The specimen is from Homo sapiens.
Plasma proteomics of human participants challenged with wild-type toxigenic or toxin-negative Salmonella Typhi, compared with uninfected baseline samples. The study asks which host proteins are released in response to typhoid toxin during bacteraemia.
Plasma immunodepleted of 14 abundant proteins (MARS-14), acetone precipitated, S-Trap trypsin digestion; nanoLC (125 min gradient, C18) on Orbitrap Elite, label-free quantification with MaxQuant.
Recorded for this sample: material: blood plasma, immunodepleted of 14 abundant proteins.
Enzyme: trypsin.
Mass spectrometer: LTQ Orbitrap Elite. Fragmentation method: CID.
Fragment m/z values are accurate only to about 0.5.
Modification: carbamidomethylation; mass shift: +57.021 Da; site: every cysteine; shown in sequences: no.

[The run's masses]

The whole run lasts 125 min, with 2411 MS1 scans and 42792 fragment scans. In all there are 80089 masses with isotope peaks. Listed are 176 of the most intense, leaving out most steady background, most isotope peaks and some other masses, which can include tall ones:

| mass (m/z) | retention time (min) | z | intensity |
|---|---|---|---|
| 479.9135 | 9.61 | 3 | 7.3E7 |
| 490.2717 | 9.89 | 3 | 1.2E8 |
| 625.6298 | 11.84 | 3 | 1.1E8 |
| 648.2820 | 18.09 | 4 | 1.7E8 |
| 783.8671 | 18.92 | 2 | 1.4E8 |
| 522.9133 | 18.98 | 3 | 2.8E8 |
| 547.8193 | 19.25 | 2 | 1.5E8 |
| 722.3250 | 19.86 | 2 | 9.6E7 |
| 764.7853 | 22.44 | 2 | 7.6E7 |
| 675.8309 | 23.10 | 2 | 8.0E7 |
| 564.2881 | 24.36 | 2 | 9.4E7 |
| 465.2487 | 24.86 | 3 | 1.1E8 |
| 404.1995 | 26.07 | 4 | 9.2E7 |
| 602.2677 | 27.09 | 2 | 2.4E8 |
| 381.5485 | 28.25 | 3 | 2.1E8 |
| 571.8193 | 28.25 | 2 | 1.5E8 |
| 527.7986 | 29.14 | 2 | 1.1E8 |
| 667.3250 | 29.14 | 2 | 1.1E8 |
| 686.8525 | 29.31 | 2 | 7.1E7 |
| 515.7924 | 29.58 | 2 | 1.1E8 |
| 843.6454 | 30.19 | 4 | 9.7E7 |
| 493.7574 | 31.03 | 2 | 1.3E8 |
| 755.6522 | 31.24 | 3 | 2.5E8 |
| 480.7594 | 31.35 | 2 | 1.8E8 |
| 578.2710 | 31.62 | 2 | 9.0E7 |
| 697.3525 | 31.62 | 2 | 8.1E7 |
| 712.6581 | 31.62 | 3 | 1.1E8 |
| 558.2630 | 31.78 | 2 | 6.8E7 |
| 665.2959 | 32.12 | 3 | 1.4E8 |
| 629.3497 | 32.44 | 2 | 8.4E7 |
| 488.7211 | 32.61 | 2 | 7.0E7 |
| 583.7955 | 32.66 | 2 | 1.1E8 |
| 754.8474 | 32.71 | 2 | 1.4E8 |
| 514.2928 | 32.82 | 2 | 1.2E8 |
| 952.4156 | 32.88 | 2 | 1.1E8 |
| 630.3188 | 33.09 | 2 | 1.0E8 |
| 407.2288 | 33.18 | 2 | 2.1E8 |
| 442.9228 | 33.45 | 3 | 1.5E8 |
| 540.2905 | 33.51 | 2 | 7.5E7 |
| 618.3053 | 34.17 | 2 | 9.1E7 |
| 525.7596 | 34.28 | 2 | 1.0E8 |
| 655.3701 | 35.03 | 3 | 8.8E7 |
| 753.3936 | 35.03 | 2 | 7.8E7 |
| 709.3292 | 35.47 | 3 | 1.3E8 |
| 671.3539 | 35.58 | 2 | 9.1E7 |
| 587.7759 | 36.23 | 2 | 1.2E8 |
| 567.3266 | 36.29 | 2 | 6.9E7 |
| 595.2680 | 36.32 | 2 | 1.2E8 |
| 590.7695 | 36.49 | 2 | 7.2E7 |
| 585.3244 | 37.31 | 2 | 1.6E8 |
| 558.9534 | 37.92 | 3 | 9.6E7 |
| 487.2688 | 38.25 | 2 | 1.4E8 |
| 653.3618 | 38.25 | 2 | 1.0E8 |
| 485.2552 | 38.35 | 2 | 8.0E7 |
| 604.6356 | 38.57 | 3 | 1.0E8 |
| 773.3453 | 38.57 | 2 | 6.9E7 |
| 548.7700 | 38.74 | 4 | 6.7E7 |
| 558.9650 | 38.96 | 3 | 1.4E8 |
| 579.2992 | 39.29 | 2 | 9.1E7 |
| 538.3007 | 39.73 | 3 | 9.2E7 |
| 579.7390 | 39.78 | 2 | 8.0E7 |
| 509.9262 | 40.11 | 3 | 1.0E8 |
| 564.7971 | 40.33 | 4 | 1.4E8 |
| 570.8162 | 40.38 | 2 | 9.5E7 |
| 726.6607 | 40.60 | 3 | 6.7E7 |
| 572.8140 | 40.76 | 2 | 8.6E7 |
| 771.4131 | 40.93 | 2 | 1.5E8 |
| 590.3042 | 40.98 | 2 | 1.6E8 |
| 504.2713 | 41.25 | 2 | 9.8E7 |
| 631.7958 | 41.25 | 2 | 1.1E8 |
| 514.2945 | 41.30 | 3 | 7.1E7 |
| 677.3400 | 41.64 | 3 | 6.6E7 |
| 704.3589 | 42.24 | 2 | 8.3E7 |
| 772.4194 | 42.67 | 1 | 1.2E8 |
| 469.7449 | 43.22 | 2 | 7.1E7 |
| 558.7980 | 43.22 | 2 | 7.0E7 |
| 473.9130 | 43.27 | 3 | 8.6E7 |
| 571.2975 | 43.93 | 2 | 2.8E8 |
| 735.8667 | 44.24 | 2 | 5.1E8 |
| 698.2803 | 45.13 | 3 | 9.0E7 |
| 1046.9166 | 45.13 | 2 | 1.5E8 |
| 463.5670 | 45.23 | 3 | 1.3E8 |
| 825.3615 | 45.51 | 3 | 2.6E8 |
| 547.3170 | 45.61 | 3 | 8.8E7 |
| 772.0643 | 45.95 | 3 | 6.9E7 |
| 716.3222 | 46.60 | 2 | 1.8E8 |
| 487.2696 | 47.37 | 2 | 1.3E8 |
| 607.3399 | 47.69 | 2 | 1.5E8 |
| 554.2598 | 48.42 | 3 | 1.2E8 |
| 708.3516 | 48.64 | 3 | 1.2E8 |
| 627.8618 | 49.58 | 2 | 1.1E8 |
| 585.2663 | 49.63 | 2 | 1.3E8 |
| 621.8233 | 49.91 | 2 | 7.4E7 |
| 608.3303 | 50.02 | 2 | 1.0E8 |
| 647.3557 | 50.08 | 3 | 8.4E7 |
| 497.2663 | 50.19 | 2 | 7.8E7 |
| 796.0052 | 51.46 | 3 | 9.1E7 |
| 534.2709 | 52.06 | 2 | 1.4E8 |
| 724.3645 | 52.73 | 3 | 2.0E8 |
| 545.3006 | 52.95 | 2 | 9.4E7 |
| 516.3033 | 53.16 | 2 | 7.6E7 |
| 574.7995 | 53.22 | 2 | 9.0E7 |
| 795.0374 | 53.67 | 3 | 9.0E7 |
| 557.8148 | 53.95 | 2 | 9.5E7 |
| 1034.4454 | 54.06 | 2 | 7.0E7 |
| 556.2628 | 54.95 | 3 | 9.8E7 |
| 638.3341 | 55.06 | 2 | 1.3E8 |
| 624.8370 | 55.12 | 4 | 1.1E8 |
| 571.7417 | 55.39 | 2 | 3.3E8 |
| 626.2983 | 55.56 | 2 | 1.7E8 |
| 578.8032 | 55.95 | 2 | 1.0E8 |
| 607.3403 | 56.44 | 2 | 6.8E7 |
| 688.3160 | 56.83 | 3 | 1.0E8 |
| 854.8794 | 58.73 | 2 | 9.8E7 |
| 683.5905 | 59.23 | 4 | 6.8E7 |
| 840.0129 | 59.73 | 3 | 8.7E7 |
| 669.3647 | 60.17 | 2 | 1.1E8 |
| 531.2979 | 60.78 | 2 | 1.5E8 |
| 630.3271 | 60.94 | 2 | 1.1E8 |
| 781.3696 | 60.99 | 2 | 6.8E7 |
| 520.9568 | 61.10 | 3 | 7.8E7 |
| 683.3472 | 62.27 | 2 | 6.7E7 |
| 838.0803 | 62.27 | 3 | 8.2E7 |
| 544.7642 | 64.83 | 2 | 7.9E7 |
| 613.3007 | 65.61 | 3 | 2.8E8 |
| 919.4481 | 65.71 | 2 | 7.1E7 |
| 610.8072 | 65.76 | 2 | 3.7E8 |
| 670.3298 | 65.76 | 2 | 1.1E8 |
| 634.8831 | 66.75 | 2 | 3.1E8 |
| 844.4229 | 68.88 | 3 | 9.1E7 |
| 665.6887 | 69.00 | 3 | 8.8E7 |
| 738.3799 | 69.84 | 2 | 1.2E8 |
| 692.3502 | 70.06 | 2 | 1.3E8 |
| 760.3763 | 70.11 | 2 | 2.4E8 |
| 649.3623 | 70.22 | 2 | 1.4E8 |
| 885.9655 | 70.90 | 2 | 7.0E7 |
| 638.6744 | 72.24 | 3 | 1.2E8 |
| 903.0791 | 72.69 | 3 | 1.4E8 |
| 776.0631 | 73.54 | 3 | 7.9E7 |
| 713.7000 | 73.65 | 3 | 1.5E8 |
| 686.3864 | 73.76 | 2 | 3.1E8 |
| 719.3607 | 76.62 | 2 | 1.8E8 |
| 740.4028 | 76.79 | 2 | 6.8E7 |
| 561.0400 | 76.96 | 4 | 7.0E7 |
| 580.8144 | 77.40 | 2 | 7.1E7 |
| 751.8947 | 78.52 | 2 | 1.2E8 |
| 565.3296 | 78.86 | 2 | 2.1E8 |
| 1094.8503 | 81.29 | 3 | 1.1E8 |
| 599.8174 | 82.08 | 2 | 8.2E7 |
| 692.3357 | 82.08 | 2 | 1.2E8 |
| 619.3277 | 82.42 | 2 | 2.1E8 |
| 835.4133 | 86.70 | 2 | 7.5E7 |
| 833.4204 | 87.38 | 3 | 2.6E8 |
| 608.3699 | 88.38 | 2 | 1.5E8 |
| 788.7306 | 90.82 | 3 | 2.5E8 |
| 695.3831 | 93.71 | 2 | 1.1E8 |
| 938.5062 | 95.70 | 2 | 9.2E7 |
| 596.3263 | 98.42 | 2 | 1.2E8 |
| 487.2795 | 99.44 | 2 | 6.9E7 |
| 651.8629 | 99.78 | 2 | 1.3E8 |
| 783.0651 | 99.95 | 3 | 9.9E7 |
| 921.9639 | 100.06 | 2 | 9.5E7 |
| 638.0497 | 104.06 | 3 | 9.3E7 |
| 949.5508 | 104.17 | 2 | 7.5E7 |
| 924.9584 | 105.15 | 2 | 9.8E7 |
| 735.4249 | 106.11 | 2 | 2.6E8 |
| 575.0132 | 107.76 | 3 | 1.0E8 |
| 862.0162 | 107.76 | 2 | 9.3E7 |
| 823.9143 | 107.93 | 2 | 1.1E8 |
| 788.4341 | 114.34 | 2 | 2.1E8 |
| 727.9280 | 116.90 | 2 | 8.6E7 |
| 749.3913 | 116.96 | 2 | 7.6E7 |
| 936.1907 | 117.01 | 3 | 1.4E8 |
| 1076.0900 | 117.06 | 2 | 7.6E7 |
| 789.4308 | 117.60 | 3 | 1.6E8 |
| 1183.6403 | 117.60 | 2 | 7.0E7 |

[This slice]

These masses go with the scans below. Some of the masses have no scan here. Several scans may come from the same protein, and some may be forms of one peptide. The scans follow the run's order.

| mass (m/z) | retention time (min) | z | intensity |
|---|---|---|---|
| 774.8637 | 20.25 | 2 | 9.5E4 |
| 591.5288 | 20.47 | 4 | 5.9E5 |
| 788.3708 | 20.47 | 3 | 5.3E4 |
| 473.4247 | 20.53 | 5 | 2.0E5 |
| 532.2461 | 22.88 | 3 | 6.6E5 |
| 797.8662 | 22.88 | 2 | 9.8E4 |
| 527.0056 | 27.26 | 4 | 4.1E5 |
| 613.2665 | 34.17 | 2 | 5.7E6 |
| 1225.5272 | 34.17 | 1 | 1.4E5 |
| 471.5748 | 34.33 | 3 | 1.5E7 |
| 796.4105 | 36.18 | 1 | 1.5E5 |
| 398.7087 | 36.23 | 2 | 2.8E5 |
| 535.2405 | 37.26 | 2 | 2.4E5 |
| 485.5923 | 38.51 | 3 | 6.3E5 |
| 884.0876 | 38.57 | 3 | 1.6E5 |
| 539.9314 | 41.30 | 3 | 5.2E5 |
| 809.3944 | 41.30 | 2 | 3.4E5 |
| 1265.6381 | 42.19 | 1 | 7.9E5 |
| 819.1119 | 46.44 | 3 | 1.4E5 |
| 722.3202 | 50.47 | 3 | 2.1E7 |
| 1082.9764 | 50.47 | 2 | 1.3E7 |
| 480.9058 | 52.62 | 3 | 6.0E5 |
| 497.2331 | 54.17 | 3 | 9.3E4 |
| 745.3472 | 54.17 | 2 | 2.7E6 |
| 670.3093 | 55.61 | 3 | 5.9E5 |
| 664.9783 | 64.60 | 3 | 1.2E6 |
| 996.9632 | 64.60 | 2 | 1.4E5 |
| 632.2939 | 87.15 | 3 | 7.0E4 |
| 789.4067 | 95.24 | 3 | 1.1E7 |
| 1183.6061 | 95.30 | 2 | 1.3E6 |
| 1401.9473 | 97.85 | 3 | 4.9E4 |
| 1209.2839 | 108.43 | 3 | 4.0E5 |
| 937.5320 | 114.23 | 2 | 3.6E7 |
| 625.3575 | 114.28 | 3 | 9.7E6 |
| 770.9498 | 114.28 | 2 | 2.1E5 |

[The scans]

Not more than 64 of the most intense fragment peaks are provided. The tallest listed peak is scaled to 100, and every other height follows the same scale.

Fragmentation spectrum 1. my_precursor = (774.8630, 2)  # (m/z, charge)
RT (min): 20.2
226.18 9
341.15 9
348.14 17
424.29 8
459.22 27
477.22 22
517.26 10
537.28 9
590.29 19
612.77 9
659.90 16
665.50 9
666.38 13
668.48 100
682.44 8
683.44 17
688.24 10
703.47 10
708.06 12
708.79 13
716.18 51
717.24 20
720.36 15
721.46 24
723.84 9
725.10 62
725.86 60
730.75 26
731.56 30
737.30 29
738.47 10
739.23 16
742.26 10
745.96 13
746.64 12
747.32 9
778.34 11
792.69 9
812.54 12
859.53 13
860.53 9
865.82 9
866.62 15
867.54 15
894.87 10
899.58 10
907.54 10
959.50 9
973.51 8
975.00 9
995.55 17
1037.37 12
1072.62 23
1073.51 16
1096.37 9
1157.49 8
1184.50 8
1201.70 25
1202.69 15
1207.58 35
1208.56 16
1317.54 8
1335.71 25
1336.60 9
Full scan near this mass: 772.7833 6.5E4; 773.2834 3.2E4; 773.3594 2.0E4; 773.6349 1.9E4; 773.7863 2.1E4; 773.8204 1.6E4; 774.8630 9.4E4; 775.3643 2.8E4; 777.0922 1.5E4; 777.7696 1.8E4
Hits:
  VNKD(-h2o)DEEFIESNK - about even, 50%
  VNKDD(-h2o)EEFIESNK - about even, 40%
Localization is not certain.
Protein: Ceruloplasmin (CP, P00450)
Fragment assignments for the leading candidate:
* 348.14 = y3
* 459.22 = y4-H2O
* 477.22 = y4
* 537.28 = b5-NH3
* 590.29 = y5
* 665.50 = b6-H2O
* 666.38 = b6-NH3
* 668.48 = y11^2+
* 683.44 = b6
* 737.30 = y6
* 738.47 = y6 isotope
* 812.54 = b7
* 866.62 = y7
* 959.50 = b8
* 995.55 = y8
* 1072.62 = b9
* 1073.51 = b9 isotope
* 1184.50 = b10-NH3
* 1201.70 = b10
* 1202.69 = b10 isotope
* 1207.58 = y10
* 1208.56 = y10 isotope
* 1335.71 = y11
* 1336.60 = y11 isotope

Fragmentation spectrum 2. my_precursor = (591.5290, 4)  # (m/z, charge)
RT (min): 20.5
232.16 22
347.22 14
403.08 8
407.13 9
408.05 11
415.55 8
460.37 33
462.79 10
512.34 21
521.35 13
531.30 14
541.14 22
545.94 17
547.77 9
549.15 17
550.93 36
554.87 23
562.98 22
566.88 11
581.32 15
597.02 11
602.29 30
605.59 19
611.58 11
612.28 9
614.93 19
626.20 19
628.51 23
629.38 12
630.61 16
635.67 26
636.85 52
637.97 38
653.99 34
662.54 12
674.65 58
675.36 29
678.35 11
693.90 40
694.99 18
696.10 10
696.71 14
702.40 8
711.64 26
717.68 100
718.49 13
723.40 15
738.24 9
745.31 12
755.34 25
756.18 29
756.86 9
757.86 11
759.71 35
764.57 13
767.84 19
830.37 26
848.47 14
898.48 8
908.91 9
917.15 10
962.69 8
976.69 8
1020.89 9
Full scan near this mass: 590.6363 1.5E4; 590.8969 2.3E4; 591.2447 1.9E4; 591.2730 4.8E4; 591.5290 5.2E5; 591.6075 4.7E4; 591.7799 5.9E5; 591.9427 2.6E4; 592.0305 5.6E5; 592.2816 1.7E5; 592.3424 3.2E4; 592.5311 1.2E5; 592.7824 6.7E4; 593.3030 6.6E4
Hits:
  VNKDDEEFIESNKM(ox)HAIN(deam)GR - highly likely, 95%
Protein: Ceruloplasmin (CP, P00450)
Fragment assignments:
* 232.16 = y2
* 347.22 = y3
* 415.55 = b7^2+
* 460.37 = y4
* 531.30 = y5
* 545.94 = b9^2+
* 653.99 = b11^2+
* 674.65 = y17^3+
* 693.90 = y12^2+
* 717.68 = y18^3+
* 830.37 = b7
* 848.47 = b14^2+
* 917.15 = b15^2+

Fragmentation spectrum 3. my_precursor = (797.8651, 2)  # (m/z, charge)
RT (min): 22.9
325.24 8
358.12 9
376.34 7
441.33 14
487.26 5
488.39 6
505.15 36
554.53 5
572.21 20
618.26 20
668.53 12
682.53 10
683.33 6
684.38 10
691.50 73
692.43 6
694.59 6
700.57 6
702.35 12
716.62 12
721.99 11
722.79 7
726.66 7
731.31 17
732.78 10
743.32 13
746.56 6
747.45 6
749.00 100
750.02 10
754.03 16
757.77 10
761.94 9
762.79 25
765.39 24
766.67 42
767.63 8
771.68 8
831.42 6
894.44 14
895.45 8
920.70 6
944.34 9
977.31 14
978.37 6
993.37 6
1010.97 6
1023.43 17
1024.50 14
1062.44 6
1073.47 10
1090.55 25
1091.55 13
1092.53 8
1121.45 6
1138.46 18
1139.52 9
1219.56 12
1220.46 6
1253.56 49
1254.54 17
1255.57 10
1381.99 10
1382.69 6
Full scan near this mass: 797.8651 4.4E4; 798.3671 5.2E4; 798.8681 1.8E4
Hits:
  VNKDDEEFIES(fo)NK - highly likely, 90%
Protein: Ceruloplasmin (CP, P00450)
Fragment assignments:
* 325.24 = b3-NH3
* 358.12 = y3-H2O
* 376.34 = y3
* 487.26 = y4-H2O
* 505.15 = y4
* 572.21 = b5
* 618.26 = y5
* 691.50 = y11^2+
* 765.39 = y6
* 894.44 = y7
* 895.45 = y7 isotope
* 977.31 = b8
* 978.37 = b8 isotope
* 1023.43 = y8
* 1024.50 = y8 isotope
* 1062.44 = a9
* 1073.47 = b9-NH3
* 1090.55 = b9
* 1091.55 = b9 isotope
* 1121.45 = y9-NH3
* 1138.46 = y9
* 1139.52 = y9 isotope
* 1219.56 = b10
* 1220.46 = b10 isotope
* 1253.56 = y10
* 1254.54 = y10 isotope

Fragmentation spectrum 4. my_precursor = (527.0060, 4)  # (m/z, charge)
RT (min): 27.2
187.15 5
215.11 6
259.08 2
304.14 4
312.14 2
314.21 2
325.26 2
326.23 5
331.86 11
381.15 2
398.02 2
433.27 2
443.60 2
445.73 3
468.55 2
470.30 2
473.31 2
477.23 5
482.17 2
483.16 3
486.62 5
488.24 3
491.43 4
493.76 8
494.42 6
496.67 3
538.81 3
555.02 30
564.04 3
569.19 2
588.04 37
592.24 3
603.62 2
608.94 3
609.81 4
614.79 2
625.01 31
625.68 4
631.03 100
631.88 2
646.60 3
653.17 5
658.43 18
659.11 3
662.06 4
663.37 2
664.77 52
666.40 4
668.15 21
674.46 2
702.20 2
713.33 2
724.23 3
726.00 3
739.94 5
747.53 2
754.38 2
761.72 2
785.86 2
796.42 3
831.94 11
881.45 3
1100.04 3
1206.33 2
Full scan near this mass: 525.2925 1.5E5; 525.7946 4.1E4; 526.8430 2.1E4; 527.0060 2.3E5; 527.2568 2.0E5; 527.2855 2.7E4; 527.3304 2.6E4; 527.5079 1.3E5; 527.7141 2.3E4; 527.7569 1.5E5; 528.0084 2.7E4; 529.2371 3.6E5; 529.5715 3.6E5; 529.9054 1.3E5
Hits:
  ITEVALM(ox)GHLSCDTKEER - almost certain, 99%
Protein: Apolipoprotein B-100 (APOB, P04114)
Fragment assignments:
* 187.15 = a2
* 215.11 = b2
* 304.14 = y2
* 326.23 = b3-H2O
* 331.86 = y5^2+
* 555.02 = y14^3+
* 588.04 = y15^3+
* 625.01 = y16-H2O^3+
* 631.03 = y16^3+
* 664.77 = b12^2+ or y17^3+
* 666.40 = y11^2+
* 739.94 = y12^2+
* 796.42 = y13^2+
* 831.94 = y14^2+
* 881.45 = y15^2+

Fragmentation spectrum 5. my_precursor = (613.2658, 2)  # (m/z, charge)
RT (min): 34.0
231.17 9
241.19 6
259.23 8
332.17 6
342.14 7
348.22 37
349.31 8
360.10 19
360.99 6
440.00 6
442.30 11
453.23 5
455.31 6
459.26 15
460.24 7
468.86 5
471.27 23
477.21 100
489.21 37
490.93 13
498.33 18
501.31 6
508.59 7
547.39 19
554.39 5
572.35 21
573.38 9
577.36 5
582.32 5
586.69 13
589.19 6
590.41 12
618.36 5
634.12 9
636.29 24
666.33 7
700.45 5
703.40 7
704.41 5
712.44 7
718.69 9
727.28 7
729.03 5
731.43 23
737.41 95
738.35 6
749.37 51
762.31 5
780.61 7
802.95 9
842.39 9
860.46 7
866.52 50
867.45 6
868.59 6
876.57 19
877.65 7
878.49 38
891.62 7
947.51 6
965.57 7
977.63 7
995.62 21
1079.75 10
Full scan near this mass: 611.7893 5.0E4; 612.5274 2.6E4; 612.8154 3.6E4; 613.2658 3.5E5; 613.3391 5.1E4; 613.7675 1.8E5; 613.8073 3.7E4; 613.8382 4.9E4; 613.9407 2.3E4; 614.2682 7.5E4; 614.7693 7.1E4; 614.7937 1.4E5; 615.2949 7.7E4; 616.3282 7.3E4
Hits:
  DDEEFIESNK - almost certain, 99%
Protein: Ceruloplasmin (CP, P00450)
Fragment assignments:
* 231.17 = b2
* 332.17 = a3
* 342.14 = b3-H2O
* 348.22 = y3
* 360.10 = b3
* 360.99 = b3 isotope
* 459.26 = y4-H2O
* 471.27 = b4-H2O
* 477.21 = y4
* 489.21 = b4
* 498.33 = y8^2+
* 572.35 = y5-H2O
* 590.41 = y5
* 618.36 = b5-H2O
* 636.29 = b5
* 731.43 = b6-H2O
* 737.41 = y6
* 738.35 = y6 isotope
* 749.37 = b6
* 860.46 = b7-H2O
* 866.52 = y7
* 867.45 = y7 isotope
* 878.49 = b7
* 947.51 = b8-H2O
* 965.57 = b8
* 995.62 = y8

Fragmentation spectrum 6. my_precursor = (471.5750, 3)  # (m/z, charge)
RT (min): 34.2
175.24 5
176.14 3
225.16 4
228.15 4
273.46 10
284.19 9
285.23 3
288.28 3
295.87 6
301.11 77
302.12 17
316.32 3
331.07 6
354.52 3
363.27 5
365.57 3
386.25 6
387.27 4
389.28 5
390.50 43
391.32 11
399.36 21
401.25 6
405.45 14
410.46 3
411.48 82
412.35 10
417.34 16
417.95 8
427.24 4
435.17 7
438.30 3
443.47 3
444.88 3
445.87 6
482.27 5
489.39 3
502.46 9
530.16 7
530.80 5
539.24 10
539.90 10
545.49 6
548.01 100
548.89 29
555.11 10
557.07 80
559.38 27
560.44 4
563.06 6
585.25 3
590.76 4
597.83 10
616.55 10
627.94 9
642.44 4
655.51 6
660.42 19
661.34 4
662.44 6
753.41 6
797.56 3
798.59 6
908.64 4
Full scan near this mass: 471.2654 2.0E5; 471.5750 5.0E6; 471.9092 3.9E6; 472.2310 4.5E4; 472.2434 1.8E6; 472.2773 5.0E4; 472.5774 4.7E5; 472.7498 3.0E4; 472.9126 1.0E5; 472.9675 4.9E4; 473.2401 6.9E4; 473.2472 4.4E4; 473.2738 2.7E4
Hits:
  YHWEHTGLTLR - almost certain, 99%
Protein: Apolipoprotein B-100 (APOB, P04114)
Fragment assignments:
* 175.24 = y1
* 288.28 = y2
* 301.11 = b2
* 389.28 = y3
* 390.50 = y7-H2O^2+
* 399.36 = y7^2+
* 417.34 = y10^3+
* 502.46 = y4
* 548.01 = y9-H2O^2+
* 557.07 = y9^2+
* 559.38 = y5
* 560.44 = y5 isotope
* 616.55 = y10-H2O^2+
* 642.44 = y6-H2O
* 660.42 = y6
* 661.34 = y6 isotope
* 753.41 = b5
* 797.56 = y7

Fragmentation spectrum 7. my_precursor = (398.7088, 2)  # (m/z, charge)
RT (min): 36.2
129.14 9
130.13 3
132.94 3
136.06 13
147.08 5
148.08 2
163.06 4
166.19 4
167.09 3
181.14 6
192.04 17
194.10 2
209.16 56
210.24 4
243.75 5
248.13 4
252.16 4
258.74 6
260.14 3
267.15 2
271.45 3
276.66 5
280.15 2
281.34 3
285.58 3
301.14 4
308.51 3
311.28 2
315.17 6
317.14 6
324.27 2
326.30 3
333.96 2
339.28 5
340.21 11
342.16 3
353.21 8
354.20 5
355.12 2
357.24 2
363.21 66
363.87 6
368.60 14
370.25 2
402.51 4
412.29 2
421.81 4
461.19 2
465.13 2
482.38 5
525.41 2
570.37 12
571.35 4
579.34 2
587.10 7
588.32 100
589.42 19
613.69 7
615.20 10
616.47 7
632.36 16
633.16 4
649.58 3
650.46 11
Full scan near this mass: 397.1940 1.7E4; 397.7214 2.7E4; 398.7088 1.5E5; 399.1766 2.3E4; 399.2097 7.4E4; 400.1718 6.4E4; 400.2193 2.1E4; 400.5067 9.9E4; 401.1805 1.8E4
Hits:
  AHWSPAK - almost certain, 99%
Protein: Apolipoprotein B-100 (APOB, P04114)
Fragment assignments:
* 129.14 = y1-H2O
* 147.08 = y1
* 181.14 = a2
* 192.04 = b2-NH3
* 209.16 = b2
* 315.17 = y3
* 363.21 = y6^2+
* 570.37 = y5-H2O
* 579.34 = b5
* 588.32 = y5
* 589.42 = y5 isotope
* 632.36 = b6-H2O
* 633.16 = b6-H2O isotope
* 650.46 = b6

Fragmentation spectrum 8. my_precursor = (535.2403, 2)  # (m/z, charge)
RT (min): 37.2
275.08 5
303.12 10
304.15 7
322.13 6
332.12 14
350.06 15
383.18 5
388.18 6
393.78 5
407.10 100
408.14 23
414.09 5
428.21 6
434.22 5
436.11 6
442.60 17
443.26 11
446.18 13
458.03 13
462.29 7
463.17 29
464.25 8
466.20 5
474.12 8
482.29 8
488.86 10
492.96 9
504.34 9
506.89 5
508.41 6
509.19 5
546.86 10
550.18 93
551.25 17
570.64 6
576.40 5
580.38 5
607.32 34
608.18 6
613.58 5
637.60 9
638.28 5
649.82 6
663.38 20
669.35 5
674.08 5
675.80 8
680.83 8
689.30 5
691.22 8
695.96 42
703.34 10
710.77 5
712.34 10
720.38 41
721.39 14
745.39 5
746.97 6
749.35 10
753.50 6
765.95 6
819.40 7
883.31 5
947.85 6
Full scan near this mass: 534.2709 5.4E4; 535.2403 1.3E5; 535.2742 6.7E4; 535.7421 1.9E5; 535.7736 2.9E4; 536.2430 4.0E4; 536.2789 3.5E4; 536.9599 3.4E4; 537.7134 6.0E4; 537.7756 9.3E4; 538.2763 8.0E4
Hits:
  (fo)-GTYGLSCQR - highly likely, 90%
Protein: Apolipoprotein B-100 (APOB, P04114)
Fragment assignments:
* 303.12 = y2
* 322.13 = a3
* 332.12 = b3-H2O
* 350.06 = b3
* 407.10 = b4
* 408.14 = b4 isotope
* 446.18 = y3-NH3
* 463.17 = y3
* 464.25 = y3 isotope
* 492.96 = y8^2+
* 550.18 = y4
* 551.25 = y4 isotope
* 607.32 = b6
* 608.18 = b6 isotope
* 663.38 = y5
* 703.34 = y6-NH3
* 720.38 = y6
* 721.39 = y6 isotope
* 883.31 = y7

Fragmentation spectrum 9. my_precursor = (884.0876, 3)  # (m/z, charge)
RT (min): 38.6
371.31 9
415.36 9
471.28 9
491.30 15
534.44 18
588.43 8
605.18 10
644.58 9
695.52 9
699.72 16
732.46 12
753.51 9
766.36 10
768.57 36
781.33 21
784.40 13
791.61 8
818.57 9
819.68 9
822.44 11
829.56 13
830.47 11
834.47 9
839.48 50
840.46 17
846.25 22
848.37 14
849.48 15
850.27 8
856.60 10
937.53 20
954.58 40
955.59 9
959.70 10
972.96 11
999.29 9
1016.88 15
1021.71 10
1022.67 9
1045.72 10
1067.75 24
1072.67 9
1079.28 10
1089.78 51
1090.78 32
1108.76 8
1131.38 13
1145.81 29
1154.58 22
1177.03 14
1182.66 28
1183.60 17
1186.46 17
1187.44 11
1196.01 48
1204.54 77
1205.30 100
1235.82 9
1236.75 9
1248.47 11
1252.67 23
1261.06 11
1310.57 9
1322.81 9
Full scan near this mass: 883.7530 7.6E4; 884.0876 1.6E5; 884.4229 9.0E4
Hits:
  LKTQFNNNEYSQDLDAYNTKDK picked at isotope +1 - more likely than not, 80%
Protein: Apolipoprotein B-100 (APOB, P04114), if the peptide is right
Fragment assignments:
* 471.28 = b4
* 491.30 = y4
* 534.44 = y9^2+
* 588.43 = y5-NH3
* 699.72 = y12^2+
* 732.46 = b6
* 768.57 = y6
* 781.33 = y13^2+
* 822.44 = y7-NH3
* 839.48 = y7
* 840.46 = y7 isotope
* 848.37 = b14^2+
* 937.53 = y8-NH3
* 954.58 = y8
* 955.59 = y8 isotope
* 959.70 = y16^2+
* 1016.88 = y17^2+
* 1067.75 = y9
* 1072.67 = b9-NH3
* 1089.78 = b9 or y18^2+
* 1182.66 = y10
* 1183.60 = y10 isotope
* 1204.54 = y20^2+
* 1252.67 = b10
* 1310.57 = y11

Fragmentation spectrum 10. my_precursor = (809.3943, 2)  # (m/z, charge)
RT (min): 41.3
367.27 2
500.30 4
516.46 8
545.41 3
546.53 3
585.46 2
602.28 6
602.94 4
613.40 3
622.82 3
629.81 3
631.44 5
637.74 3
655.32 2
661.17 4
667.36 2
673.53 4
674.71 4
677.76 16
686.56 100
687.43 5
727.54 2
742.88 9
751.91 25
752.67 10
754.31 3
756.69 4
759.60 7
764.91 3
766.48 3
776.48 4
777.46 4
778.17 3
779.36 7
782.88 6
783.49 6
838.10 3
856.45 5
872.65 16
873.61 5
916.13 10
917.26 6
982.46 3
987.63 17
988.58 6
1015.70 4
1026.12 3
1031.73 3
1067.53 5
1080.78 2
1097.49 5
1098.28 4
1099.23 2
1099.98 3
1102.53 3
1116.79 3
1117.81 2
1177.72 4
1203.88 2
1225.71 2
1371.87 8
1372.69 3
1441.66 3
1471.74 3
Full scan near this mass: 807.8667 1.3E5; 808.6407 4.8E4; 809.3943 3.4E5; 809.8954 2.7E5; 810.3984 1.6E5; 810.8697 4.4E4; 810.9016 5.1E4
Hits:
  DMPASEDLQDLQKK - almost certain, 99%
Protein: Selenoprotein P (SELENOP, P49908)
Fragment assignments:
* 516.46 = y4
* 677.76 = y12-H2O^2+
* 686.56 = y12^2+
* 742.88 = y13-H2O^2+
* 751.91 = y13^2+
* 759.60 = y6
* 872.65 = y7
* 873.61 = y7 isotope
* 987.63 = y8
* 988.58 = y8 isotope
* 1102.53 = b10
* 1116.79 = y9
* 1117.81 = y9 isotope
* 1203.88 = y10
* 1371.87 = y12
* 1372.69 = y12 isotope
* 1471.74 = b13

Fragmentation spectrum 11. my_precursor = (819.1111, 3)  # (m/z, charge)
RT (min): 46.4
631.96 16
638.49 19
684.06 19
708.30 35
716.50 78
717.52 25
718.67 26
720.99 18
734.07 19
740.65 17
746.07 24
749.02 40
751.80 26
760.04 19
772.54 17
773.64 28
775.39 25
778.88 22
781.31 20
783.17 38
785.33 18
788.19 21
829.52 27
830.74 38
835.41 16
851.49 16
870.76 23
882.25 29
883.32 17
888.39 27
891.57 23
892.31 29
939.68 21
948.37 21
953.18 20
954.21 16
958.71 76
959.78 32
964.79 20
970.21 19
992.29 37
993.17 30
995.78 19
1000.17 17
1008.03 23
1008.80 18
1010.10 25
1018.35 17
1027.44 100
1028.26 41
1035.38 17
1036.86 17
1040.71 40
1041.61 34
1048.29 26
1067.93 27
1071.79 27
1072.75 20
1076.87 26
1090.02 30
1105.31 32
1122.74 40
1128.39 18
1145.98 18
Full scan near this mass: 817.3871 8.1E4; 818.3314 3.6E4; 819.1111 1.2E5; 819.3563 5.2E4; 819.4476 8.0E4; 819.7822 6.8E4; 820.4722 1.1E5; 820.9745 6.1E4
Hits:
  SNTVASLHTEKNTLELSNGVIVK picked at isotope +1 - about even, 40%
  SNTVASLHTEKN(deam)TLELSNGVIVK - less likely, 25%
  SNTVASLHTEKNTLELSN(deam)GVIVK - less likely, 10%
Protein: Apolipoprotein B-100 (APOB, P04114), if the peptide is right
Fragment assignments for the leading candidate:
* 708.30 = y13^2+
* 716.50 = y7
* 717.52 = y7 isotope
* 749.02 = b14^2+
* 772.54 = y14^2+
* 829.52 = y8
* 891.57 = y16^2+
* 948.37 = y17^2+
* 958.71 = y9
* 959.78 = y9 isotope
* 1027.44 = y19^2+
* 1040.71 = b10
* 1071.79 = y10
* 1072.75 = y10 isotope
* 1076.87 = y20^2+
* 1105.31 = b21^2+

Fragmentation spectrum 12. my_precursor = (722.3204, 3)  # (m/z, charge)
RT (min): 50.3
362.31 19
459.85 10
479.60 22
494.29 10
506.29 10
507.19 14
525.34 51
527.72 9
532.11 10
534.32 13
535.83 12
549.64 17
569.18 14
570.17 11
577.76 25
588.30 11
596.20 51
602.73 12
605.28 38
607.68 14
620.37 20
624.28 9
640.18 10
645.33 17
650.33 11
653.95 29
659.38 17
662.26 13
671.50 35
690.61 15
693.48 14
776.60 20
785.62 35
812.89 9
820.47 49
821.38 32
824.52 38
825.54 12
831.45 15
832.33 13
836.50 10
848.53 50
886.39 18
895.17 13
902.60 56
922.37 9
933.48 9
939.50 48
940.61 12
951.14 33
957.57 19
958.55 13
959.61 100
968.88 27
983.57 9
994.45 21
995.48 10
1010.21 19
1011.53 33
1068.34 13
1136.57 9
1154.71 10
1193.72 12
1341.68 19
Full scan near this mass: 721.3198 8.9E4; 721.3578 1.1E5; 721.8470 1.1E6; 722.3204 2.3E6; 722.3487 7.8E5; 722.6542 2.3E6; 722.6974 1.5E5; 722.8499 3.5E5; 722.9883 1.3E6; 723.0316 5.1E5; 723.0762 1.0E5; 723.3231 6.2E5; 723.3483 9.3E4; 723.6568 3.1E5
Hits:
  TQFNNNEYSQDLDAYNTK - almost certain, 99%
Protein: Apolipoprotein B-100 (APOB, P04114)
Fragment assignments:
* 362.31 = y3
* 525.34 = y4
* 534.32 = y9^2+
* 577.76 = y10^2+
* 588.30 = b5-NH3
* 596.20 = y5
* 605.28 = b5
* 659.38 = y11^2+
* 671.50 = b11^2+
* 776.60 = b13-H2O^2+
* 785.62 = b13^2+
* 820.47 = a7 or b14^2+
* 824.52 = y7
* 825.54 = y7 isotope
* 831.45 = b7-NH3
* 848.53 = b7
* 895.17 = y15^2+
* 902.60 = b15^2+
* 939.50 = y8
* 940.61 = y8 isotope
* 959.61 = b16^2+
* 994.45 = b8-NH3
* 995.48 = b8-NH3 isotope
* 1010.21 = b17^2+
* 1011.53 = b8
* 1136.57 = y10-H2O
* 1154.71 = y10
* 1341.68 = b11

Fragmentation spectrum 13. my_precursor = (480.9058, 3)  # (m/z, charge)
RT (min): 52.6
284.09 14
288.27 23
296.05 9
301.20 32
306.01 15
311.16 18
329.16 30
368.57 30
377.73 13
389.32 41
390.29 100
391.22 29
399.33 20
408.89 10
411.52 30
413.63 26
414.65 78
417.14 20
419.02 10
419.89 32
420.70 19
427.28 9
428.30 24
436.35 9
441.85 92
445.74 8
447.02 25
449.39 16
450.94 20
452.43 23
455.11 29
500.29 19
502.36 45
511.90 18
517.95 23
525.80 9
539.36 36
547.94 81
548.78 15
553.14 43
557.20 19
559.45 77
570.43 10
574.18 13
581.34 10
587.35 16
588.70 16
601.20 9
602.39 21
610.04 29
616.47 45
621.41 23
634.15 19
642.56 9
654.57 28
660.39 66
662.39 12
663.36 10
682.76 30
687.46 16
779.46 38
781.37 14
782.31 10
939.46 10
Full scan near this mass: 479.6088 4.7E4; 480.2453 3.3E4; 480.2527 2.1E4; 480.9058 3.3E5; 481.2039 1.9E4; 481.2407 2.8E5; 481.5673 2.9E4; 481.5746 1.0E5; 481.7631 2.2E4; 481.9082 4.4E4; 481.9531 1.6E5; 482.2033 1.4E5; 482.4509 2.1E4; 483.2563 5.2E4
Compared with scan 6, this peptide measures about 27.99 Da heavier. Recurring here: scan 6's y2, y3, y4, y5, y6 and y7^2+. Moved by the same mass: that scan's b2 to 329.16, b5 to 781.37.
Hits:
  (fo)-YHWEHTGLTLR - more likely than not, 70%
Protein: Apolipoprotein B-100 (APOB, P04114), if the peptide is right
Fragment assignments:
* 288.27 = y2
* 301.20 = a2
* 311.16 = b2-H2O
* 329.16 = b2
* 389.32 = y3
* 399.33 = y7^2+
* 441.85 = b6^2+
* 502.36 = y4
* 517.95 = b8-H2O^2+
* 559.45 = y5
* 660.39 = y6
* 781.37 = b5
* 939.46 = b7

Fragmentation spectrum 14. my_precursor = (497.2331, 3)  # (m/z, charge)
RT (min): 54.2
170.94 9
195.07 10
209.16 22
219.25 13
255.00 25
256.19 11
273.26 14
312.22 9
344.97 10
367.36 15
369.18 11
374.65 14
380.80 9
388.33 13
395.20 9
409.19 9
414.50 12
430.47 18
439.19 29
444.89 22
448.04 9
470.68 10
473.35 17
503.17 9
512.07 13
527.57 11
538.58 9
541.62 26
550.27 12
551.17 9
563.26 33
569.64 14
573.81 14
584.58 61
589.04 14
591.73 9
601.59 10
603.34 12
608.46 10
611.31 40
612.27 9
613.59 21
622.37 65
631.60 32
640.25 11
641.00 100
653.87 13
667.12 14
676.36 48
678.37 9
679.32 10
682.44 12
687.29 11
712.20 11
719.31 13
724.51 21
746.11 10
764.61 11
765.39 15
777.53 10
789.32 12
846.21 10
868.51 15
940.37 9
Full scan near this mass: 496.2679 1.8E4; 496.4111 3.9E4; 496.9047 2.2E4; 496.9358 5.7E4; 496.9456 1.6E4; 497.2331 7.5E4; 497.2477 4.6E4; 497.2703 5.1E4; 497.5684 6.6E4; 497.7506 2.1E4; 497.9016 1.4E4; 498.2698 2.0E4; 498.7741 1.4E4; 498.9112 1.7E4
Against scan 10, the neutral mass is about 128.10 Da lighter. Moved by the same mass, divided by the ion's charge: scan 10's y4 to 388.33 (y3 here), y6 to 631.60 (y5 here), y12^2+ to 622.37 (y11^2+ here).
Hits:
  DMPASEDLQDLQK - highly likely, 95%
Protein: Selenoprotein P (SELENOP, P49908)
Fragment assignments:
* 388.33 = y3
* 430.47 = y7^2+ or b8^2+
* 503.17 = y4
* 538.58 = y9^2+
* 573.81 = y10^2+
* 608.46 = b11^2+
* 622.37 = y11^2+
* 631.60 = y5

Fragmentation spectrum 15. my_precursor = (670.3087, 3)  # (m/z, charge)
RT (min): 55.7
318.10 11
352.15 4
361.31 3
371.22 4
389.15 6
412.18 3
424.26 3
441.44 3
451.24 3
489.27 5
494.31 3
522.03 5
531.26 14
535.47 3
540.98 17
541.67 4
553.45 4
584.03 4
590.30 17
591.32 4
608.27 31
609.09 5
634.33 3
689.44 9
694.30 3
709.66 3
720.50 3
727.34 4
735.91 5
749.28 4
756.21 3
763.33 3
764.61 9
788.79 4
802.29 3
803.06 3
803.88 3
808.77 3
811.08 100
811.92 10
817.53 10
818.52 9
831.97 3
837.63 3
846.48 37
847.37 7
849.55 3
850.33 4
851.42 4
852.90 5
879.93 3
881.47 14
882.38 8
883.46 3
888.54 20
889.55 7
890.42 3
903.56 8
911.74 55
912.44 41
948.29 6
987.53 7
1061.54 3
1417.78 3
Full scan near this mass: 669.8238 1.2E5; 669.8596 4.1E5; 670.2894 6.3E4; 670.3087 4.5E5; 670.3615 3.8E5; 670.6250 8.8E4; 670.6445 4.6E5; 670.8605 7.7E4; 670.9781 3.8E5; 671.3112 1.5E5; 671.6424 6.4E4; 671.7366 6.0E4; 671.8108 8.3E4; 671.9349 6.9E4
Hits:
  SVMAPFTM(ox)TIDAHTNGN(deam)GK - less likely, 20%
  SVMAPFTMTIDAH(ox)TN(deam)GNGK - less likely, 5%
  SVMAPFTM(ox)TIDAHTN(deam)GNGK - less likely, 5%
Localization is not certain.
Protein: Apolipoprotein B-100 (APOB, P04114), if the peptide is right
Fragment assignments for the leading candidate:
* 318.10 = b3
* 389.15 = b4
* 540.98 = y15^3+
* 608.27 = y17^3+
* 811.08 = y15^2+
* 817.53 = b15^2+
* 846.48 = y16^2+
* 881.47 = b8
* 882.38 = b8 isotope
* 911.74 = y17^2+

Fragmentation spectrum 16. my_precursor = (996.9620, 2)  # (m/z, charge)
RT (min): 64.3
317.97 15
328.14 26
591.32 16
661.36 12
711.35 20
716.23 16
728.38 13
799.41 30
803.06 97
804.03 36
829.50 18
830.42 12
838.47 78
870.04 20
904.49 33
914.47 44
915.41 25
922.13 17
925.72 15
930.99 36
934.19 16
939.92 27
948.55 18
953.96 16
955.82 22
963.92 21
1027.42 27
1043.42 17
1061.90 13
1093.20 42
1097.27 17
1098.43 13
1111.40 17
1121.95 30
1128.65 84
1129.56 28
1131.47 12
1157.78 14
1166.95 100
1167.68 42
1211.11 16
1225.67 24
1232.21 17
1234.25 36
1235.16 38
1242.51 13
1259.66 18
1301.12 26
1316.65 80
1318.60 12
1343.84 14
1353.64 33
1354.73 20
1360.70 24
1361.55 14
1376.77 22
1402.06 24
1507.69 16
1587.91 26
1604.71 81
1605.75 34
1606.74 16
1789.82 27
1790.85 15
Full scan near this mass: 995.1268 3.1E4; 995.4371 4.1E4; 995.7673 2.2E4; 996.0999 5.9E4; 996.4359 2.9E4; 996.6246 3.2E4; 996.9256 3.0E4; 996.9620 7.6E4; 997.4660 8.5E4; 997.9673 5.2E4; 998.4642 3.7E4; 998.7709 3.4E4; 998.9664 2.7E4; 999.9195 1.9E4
Hits:
  SVMAPFTMTIDAHTNGN(deam)GK - highly likely, 85%
  SVMAPFTMTIDAHTN(deam)GNGK - less likely, 15%
Localization is not certain.
Protein: Apolipoprotein B-100 (APOB, P04114)
Fragment assignments for the leading candidate:
* 591.32 = y6
* 711.35 = y7-NH3
* 728.38 = y7
* 799.41 = y8
* 803.06 = y15^2+
* 838.47 = y16^2+
* 914.47 = y9
* 915.41 = y9 isotope
* 948.55 = b9-H2O
* 1027.42 = y10
* 1128.65 = y11
* 1129.56 = y11 isotope
* 1242.51 = y12-NH3
* 1259.66 = y12
* 1360.70 = y13
* 1361.55 = y13 isotope
* 1507.69 = y14
* 1604.71 = y15
* 1605.75 = y15 isotope
* 1789.82 = b17
* 1790.85 = b17 isotope

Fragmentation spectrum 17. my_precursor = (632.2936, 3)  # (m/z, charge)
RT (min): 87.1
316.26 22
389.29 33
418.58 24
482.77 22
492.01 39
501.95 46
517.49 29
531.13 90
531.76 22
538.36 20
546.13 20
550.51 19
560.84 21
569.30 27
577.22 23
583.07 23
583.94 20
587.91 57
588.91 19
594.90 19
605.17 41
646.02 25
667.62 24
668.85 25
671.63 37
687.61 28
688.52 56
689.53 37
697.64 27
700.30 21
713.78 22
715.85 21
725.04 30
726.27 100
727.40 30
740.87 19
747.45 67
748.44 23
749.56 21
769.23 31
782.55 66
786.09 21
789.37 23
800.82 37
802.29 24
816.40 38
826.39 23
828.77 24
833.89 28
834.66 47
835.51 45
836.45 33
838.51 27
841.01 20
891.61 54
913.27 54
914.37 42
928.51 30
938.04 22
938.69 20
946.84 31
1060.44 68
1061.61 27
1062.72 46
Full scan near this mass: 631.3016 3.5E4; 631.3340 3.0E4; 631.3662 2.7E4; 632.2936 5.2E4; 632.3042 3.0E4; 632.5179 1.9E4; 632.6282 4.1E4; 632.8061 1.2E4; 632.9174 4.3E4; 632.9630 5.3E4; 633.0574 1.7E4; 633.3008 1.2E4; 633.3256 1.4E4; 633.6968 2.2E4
Hits:
  (fo)-TEHGSEMLFFGNAIEGK - less likely, 35%
Protein: Apolipoprotein B-100 (APOB, P04114), if the peptide is right
Fragment assignments:
* 316.26 = y6^2+ or y3-NH3
* 418.58 = y8^2+
* 492.01 = y9^2+
* 517.49 = y5
* 531.13 = b9^2+
* 688.52 = y7
* 913.27 = b8
* 1060.44 = b9
* 1061.61 = b9 isotope

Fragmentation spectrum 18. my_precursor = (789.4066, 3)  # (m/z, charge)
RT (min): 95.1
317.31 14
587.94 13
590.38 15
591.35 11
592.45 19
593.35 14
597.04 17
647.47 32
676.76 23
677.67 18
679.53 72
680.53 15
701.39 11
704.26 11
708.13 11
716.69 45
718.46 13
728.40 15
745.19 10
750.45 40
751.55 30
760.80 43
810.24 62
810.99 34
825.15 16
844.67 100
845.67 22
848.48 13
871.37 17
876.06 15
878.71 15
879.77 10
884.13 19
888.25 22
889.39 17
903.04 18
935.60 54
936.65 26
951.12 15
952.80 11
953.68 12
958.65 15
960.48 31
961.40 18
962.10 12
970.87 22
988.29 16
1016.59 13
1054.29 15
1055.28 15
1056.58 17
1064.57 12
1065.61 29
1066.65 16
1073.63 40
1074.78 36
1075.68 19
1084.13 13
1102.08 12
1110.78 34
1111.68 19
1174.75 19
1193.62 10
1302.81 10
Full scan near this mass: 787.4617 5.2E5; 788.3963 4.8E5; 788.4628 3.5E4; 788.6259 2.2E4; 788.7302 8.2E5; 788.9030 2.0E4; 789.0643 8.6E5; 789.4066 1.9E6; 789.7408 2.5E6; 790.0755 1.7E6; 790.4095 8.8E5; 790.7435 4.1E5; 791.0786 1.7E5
Hits:
  AQNLYQELLTQEGQASFQGLK - almost certain, 99%
Protein: Apolipoprotein B-100 (APOB, P04114)
Fragment assignments:
* 317.31 = y3
* 587.94 = b10^2+ or y11-H2O^2+
* 590.38 = b5
* 592.45 = y5
* 597.04 = y11^2+
* 647.47 = y12^2+
* 679.53 = y6
* 680.53 = y6 isotope
* 701.39 = b6-NH3
* 704.26 = y13^2+
* 716.69 = b12^2+
* 718.46 = b6
* 745.19 = b13^2+
* 750.45 = y7
* 760.80 = y14^2+
* 825.15 = y15^2+
* 844.67 = b15^2+
* 888.25 = b16^2+
* 935.60 = y9
* 936.65 = y9 isotope
* 952.80 = b17-H2O^2+
* 960.48 = b8
* 961.40 = b8 isotope
* 970.87 = y17^2+
* 1016.59 = b18-H2O^2+
* 1054.29 = b19^2+
* 1056.58 = b9-NH3
* 1064.57 = y10
* 1073.63 = b9
* 1084.13 = y19^2+
* 1110.78 = b20^2+
* 1174.75 = b10
* 1302.81 = b11

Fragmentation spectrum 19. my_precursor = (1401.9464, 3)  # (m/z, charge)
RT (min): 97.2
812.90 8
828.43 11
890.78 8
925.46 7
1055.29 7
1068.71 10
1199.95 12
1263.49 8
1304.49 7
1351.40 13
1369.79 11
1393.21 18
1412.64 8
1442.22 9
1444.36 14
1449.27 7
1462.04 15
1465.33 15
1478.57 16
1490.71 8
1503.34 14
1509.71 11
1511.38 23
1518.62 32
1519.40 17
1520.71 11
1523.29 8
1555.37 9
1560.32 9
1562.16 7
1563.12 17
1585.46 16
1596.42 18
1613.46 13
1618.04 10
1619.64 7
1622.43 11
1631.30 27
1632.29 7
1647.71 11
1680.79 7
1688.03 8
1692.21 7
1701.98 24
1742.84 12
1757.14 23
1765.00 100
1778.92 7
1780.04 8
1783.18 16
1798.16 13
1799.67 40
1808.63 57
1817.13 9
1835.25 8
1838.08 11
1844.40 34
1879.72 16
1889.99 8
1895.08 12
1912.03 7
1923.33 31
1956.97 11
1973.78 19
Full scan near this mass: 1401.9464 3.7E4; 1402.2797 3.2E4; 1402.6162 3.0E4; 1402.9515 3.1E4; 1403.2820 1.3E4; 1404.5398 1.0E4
Hits:
  GISTSAASPAVGTVGMDMDEDDDFSKWN(deam)FYYSPQSSPDK - about even, 55%
  GISTSAASPAVGTVGMDMDEDDDFSKWNFYYSPQ(deam)SSPDK - less likely, 25%
Localization is not certain.
Protein: Apolipoprotein B-100 (APOB, P04114), if the peptide is right
Fragment assignments for the leading candidate:
* 828.43 = y8-NH3
* 925.46 = b11-NH3
* 1351.40 = y22^2+
* 1369.79 = b16-H2O
* 1503.34 = y25^2+
* 1619.64 = y13
* 1765.00 = y31^2+
* 1799.67 = y32-H2O^2+
* 1808.63 = y32^2+
* 1844.40 = y33^2+
* 1879.72 = y34^2+ or b35^2+
* 1923.33 = y35^2+ or b36^2+
* 1973.78 = y36^2+

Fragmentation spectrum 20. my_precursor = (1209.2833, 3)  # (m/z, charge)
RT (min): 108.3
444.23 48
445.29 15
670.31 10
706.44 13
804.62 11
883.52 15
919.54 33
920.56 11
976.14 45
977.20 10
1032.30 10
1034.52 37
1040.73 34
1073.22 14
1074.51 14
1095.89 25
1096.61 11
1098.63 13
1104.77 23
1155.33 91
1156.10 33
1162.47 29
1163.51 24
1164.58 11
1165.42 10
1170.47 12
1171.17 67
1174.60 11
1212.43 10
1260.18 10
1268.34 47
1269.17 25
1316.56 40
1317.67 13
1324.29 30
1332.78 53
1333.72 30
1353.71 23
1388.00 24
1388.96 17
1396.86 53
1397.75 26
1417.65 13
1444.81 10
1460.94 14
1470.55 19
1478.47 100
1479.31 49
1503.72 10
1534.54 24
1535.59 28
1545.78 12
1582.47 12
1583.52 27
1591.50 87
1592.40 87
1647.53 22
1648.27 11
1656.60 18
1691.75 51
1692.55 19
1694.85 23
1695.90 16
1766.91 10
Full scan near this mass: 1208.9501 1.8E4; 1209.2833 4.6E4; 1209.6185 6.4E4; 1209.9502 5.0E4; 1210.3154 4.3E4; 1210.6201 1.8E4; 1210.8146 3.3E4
Hits:
  DKAQNLYQELLTQEGQASFQGLKDNVFDGLVR picked at isotope +1 - highly likely, 85%
Protein: Apolipoprotein B-100 (APOB, P04114)
Fragment assignments:
* 444.23 = y4
* 445.29 = y4 isotope
* 670.31 = b6
* 706.44 = y6
* 804.62 = y14^2+
* 883.52 = y16^2+
* 919.54 = y8
* 920.56 = y8 isotope
* 976.14 = y18^2+
* 1034.52 = y9
* 1040.73 = y19^2+
* 1104.77 = y20^2+
* 1155.33 = y21^2+
* 1162.47 = y10
* 1163.51 = y10 isotope
* 1268.34 = y23^2+
* 1316.56 = b11
* 1317.67 = b11 isotope
* 1332.78 = y12 or y24^2+
* 1353.71 = b24^2+
* 1396.86 = y25^2+
* 1417.65 = b12
* 1478.47 = y26^2+
* 1545.78 = b13
* 1582.47 = b28-H2O^2+
* 1591.50 = b28^2+
* 1691.75 = y30^2+
* 1694.85 = y15
* 1695.90 = y15 isotope

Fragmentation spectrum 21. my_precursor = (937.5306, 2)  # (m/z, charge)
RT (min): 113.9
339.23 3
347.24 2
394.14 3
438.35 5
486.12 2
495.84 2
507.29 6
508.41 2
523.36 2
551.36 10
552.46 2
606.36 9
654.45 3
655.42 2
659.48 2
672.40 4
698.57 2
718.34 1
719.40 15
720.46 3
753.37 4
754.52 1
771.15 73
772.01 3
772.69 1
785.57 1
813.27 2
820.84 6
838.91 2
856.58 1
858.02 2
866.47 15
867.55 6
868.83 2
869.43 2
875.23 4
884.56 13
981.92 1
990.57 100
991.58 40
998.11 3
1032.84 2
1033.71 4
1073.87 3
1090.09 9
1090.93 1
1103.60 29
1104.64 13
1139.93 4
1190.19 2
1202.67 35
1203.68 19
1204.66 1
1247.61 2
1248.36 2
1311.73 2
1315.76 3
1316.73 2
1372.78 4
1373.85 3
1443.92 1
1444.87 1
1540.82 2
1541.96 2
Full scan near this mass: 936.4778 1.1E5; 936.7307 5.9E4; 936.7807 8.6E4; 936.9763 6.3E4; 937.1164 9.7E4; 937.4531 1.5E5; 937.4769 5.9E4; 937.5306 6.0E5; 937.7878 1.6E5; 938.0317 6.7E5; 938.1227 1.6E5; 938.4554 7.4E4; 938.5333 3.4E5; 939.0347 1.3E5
Hits:
  FSVPAGIVIPSFQALTAR - almost certain, 99%
Protein: Apolipoprotein B-100 (APOB, P04114)
Fragment assignments:
* 347.24 = y3
* 654.45 = b7-H2O
* 655.42 = b7-H2O isotope
* 659.48 = y6
* 672.40 = b7
* 753.37 = b8-H2O
* 754.52 = b8-H2O isotope
* 771.15 = y15^2+
* 866.47 = b9-H2O
* 867.55 = b9-H2O isotope
* 884.56 = b9
* 990.57 = y9
* 991.58 = y9 isotope
* 1103.60 = y10
* 1104.64 = y10 isotope
* 1202.67 = y11
* 1203.68 = y11 isotope
* 1372.78 = y13
* 1373.85 = y13 isotope
* 1540.82 = y15
* 1541.96 = y15 isotope

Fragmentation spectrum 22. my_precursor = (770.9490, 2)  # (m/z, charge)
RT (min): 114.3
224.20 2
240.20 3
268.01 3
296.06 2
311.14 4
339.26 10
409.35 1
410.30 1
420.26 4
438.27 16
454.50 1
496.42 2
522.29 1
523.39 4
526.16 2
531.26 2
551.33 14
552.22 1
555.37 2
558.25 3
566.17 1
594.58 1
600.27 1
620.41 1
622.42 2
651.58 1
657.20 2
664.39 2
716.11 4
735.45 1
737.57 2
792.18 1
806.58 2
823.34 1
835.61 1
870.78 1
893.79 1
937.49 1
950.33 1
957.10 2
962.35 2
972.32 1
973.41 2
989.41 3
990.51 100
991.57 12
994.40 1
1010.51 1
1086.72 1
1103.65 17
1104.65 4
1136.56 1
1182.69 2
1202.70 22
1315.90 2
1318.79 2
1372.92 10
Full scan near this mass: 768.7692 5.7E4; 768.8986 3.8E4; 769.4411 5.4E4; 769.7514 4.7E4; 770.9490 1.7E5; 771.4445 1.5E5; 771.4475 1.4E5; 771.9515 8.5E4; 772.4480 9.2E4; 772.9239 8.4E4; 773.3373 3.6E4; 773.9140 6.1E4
Against scan 21, the neutral mass is about 333.16 Da lighter. Recurring here: scan 21's y9, y10, y11 and y13. Moved by the same mass: scan 21's b7 to 339.26 (b4 here), b9 to 551.33 (b6 here).
Hits:
  PAGIVIPSFQALTAR - almost certain, 99%
Protein: Apolipoprotein B-100 (APOB, P04114)
Fragment assignments:
* 311.14 = a4
* 339.26 = b4
* 420.26 = b5-H2O
* 438.27 = b5
* 523.39 = a6
* 531.26 = y5
* 551.33 = b6
* 552.22 = b6 isotope
* 990.51 = y9
* 991.57 = y9 isotope
* 1103.65 = y10
* 1104.65 = y10 isotope
* 1202.70 = y11
* 1372.92 = y13

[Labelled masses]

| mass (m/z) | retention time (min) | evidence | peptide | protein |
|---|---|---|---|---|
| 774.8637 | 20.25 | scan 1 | VNKD(-h2o)DEEFIESNK (site uncertain) | CP |
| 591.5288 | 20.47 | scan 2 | VNKDDEEFIESNKM(ox)HAIN(deam)GR | CP |
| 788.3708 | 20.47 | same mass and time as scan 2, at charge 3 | VNKDDEEFIESNKM(ox)HAIN(deam)GR | CP |
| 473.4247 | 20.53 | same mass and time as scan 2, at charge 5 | VNKDDEEFIESNKM(ox)HAIN(deam)GR | CP |
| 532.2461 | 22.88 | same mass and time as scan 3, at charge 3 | VNKDDEEFIES(fo)NK | CP |
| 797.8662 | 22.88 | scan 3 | VNKDDEEFIES(fo)NK | CP |
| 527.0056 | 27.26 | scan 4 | ITEVALM(ox)GHLSCDTKEER | APOB |
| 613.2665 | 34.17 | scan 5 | DDEEFIESNK | CP |
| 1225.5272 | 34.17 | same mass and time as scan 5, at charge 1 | DDEEFIESNK | CP |
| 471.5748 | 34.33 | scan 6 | YHWEHTGLTLR | APOB |
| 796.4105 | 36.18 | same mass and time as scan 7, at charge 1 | AHWSPAK | APOB |
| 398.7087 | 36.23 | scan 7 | AHWSPAK | APOB |
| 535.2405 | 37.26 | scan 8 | (fo)-GTYGLSCQR | APOB |
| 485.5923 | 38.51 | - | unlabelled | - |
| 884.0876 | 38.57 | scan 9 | LKTQFNNNEYSQDLDAYNTKDK picked at isotope +1 (uncertain) | APOB, if the peptide is right |
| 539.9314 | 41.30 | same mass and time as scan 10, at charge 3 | DMPASEDLQDLQKK | SELENOP |
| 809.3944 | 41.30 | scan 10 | DMPASEDLQDLQKK | SELENOP |
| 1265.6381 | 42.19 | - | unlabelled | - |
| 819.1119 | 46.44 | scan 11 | SNTVASLHTEKNTLELSNGVIVK picked at isotope +1 (only a guess) | APOB, if the peptide is right |
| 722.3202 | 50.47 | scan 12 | TQFNNNEYSQDLDAYNTK | APOB |
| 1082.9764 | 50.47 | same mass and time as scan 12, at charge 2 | TQFNNNEYSQDLDAYNTK | APOB |
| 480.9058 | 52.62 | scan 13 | (fo)-YHWEHTGLTLR (uncertain) | APOB, if the peptide is right |
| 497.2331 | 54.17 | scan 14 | DMPASEDLQDLQK | SELENOP |
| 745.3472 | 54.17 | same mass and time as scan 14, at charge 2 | DMPASEDLQDLQK | SELENOP |
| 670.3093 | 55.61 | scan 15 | SVMAPFTM(ox)TIDAHTNGN(deam)GK (only a guess) | APOB, if the peptide is right |
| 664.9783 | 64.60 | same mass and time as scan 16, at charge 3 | SVMAPFTMTIDAHTNGN(deam)GK (site uncertain) | APOB |
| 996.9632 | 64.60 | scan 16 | SVMAPFTMTIDAHTNGN(deam)GK (site uncertain) | APOB |
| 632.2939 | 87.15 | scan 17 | (fo)-TEHGSEMLFFGNAIEGK (only a guess) | APOB, if the peptide is right |
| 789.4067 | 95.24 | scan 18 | AQNLYQELLTQEGQASFQGLK | APOB |
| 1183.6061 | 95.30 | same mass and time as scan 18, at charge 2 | AQNLYQELLTQEGQASFQGLK | APOB |
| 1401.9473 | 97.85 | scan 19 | GISTSAASPAVGTVGMDMDEDDDFSKWN(deam)FYYSPQSSPDK (uncertain) | APOB, if the peptide is right |
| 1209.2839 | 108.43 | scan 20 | DKAQNLYQELLTQEGQASFQGLKDNVFDGLVR picked at isotope +1 | APOB |
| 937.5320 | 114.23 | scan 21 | FSVPAGIVIPSFQALTAR | APOB |
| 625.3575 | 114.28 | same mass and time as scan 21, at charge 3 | FSVPAGIVIPSFQALTAR | APOB |
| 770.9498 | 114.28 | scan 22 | PAGIVIPSFQALTAR | APOB |

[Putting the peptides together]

- Scans 1, 2, 3 and 5: 3 peptides of Ceruloplasmin (CP, P00450). These scans cover residues 945-964 of its 1065 residues.
- Scans 4, 6, 7, 8, 12, 16, 18, 20, 21 and 22: 10 peptides of Apolipoprotein B-100 (APOB, P04114). These scans cover residues 1101-1118, 1139-1145, 1499-1507, 1898-1916, 1985-2002, 3869-3886, 4088-4098 and 4146-4177 of its 4563 residues. Scans 9, 11, 13, 15, 17 and 19 may belong here too.
- Scans 10 and 14: 2 peptides of Selenoprotein P (SELENOP, P49908). These scans cover residues 262-275 of its 381 residues.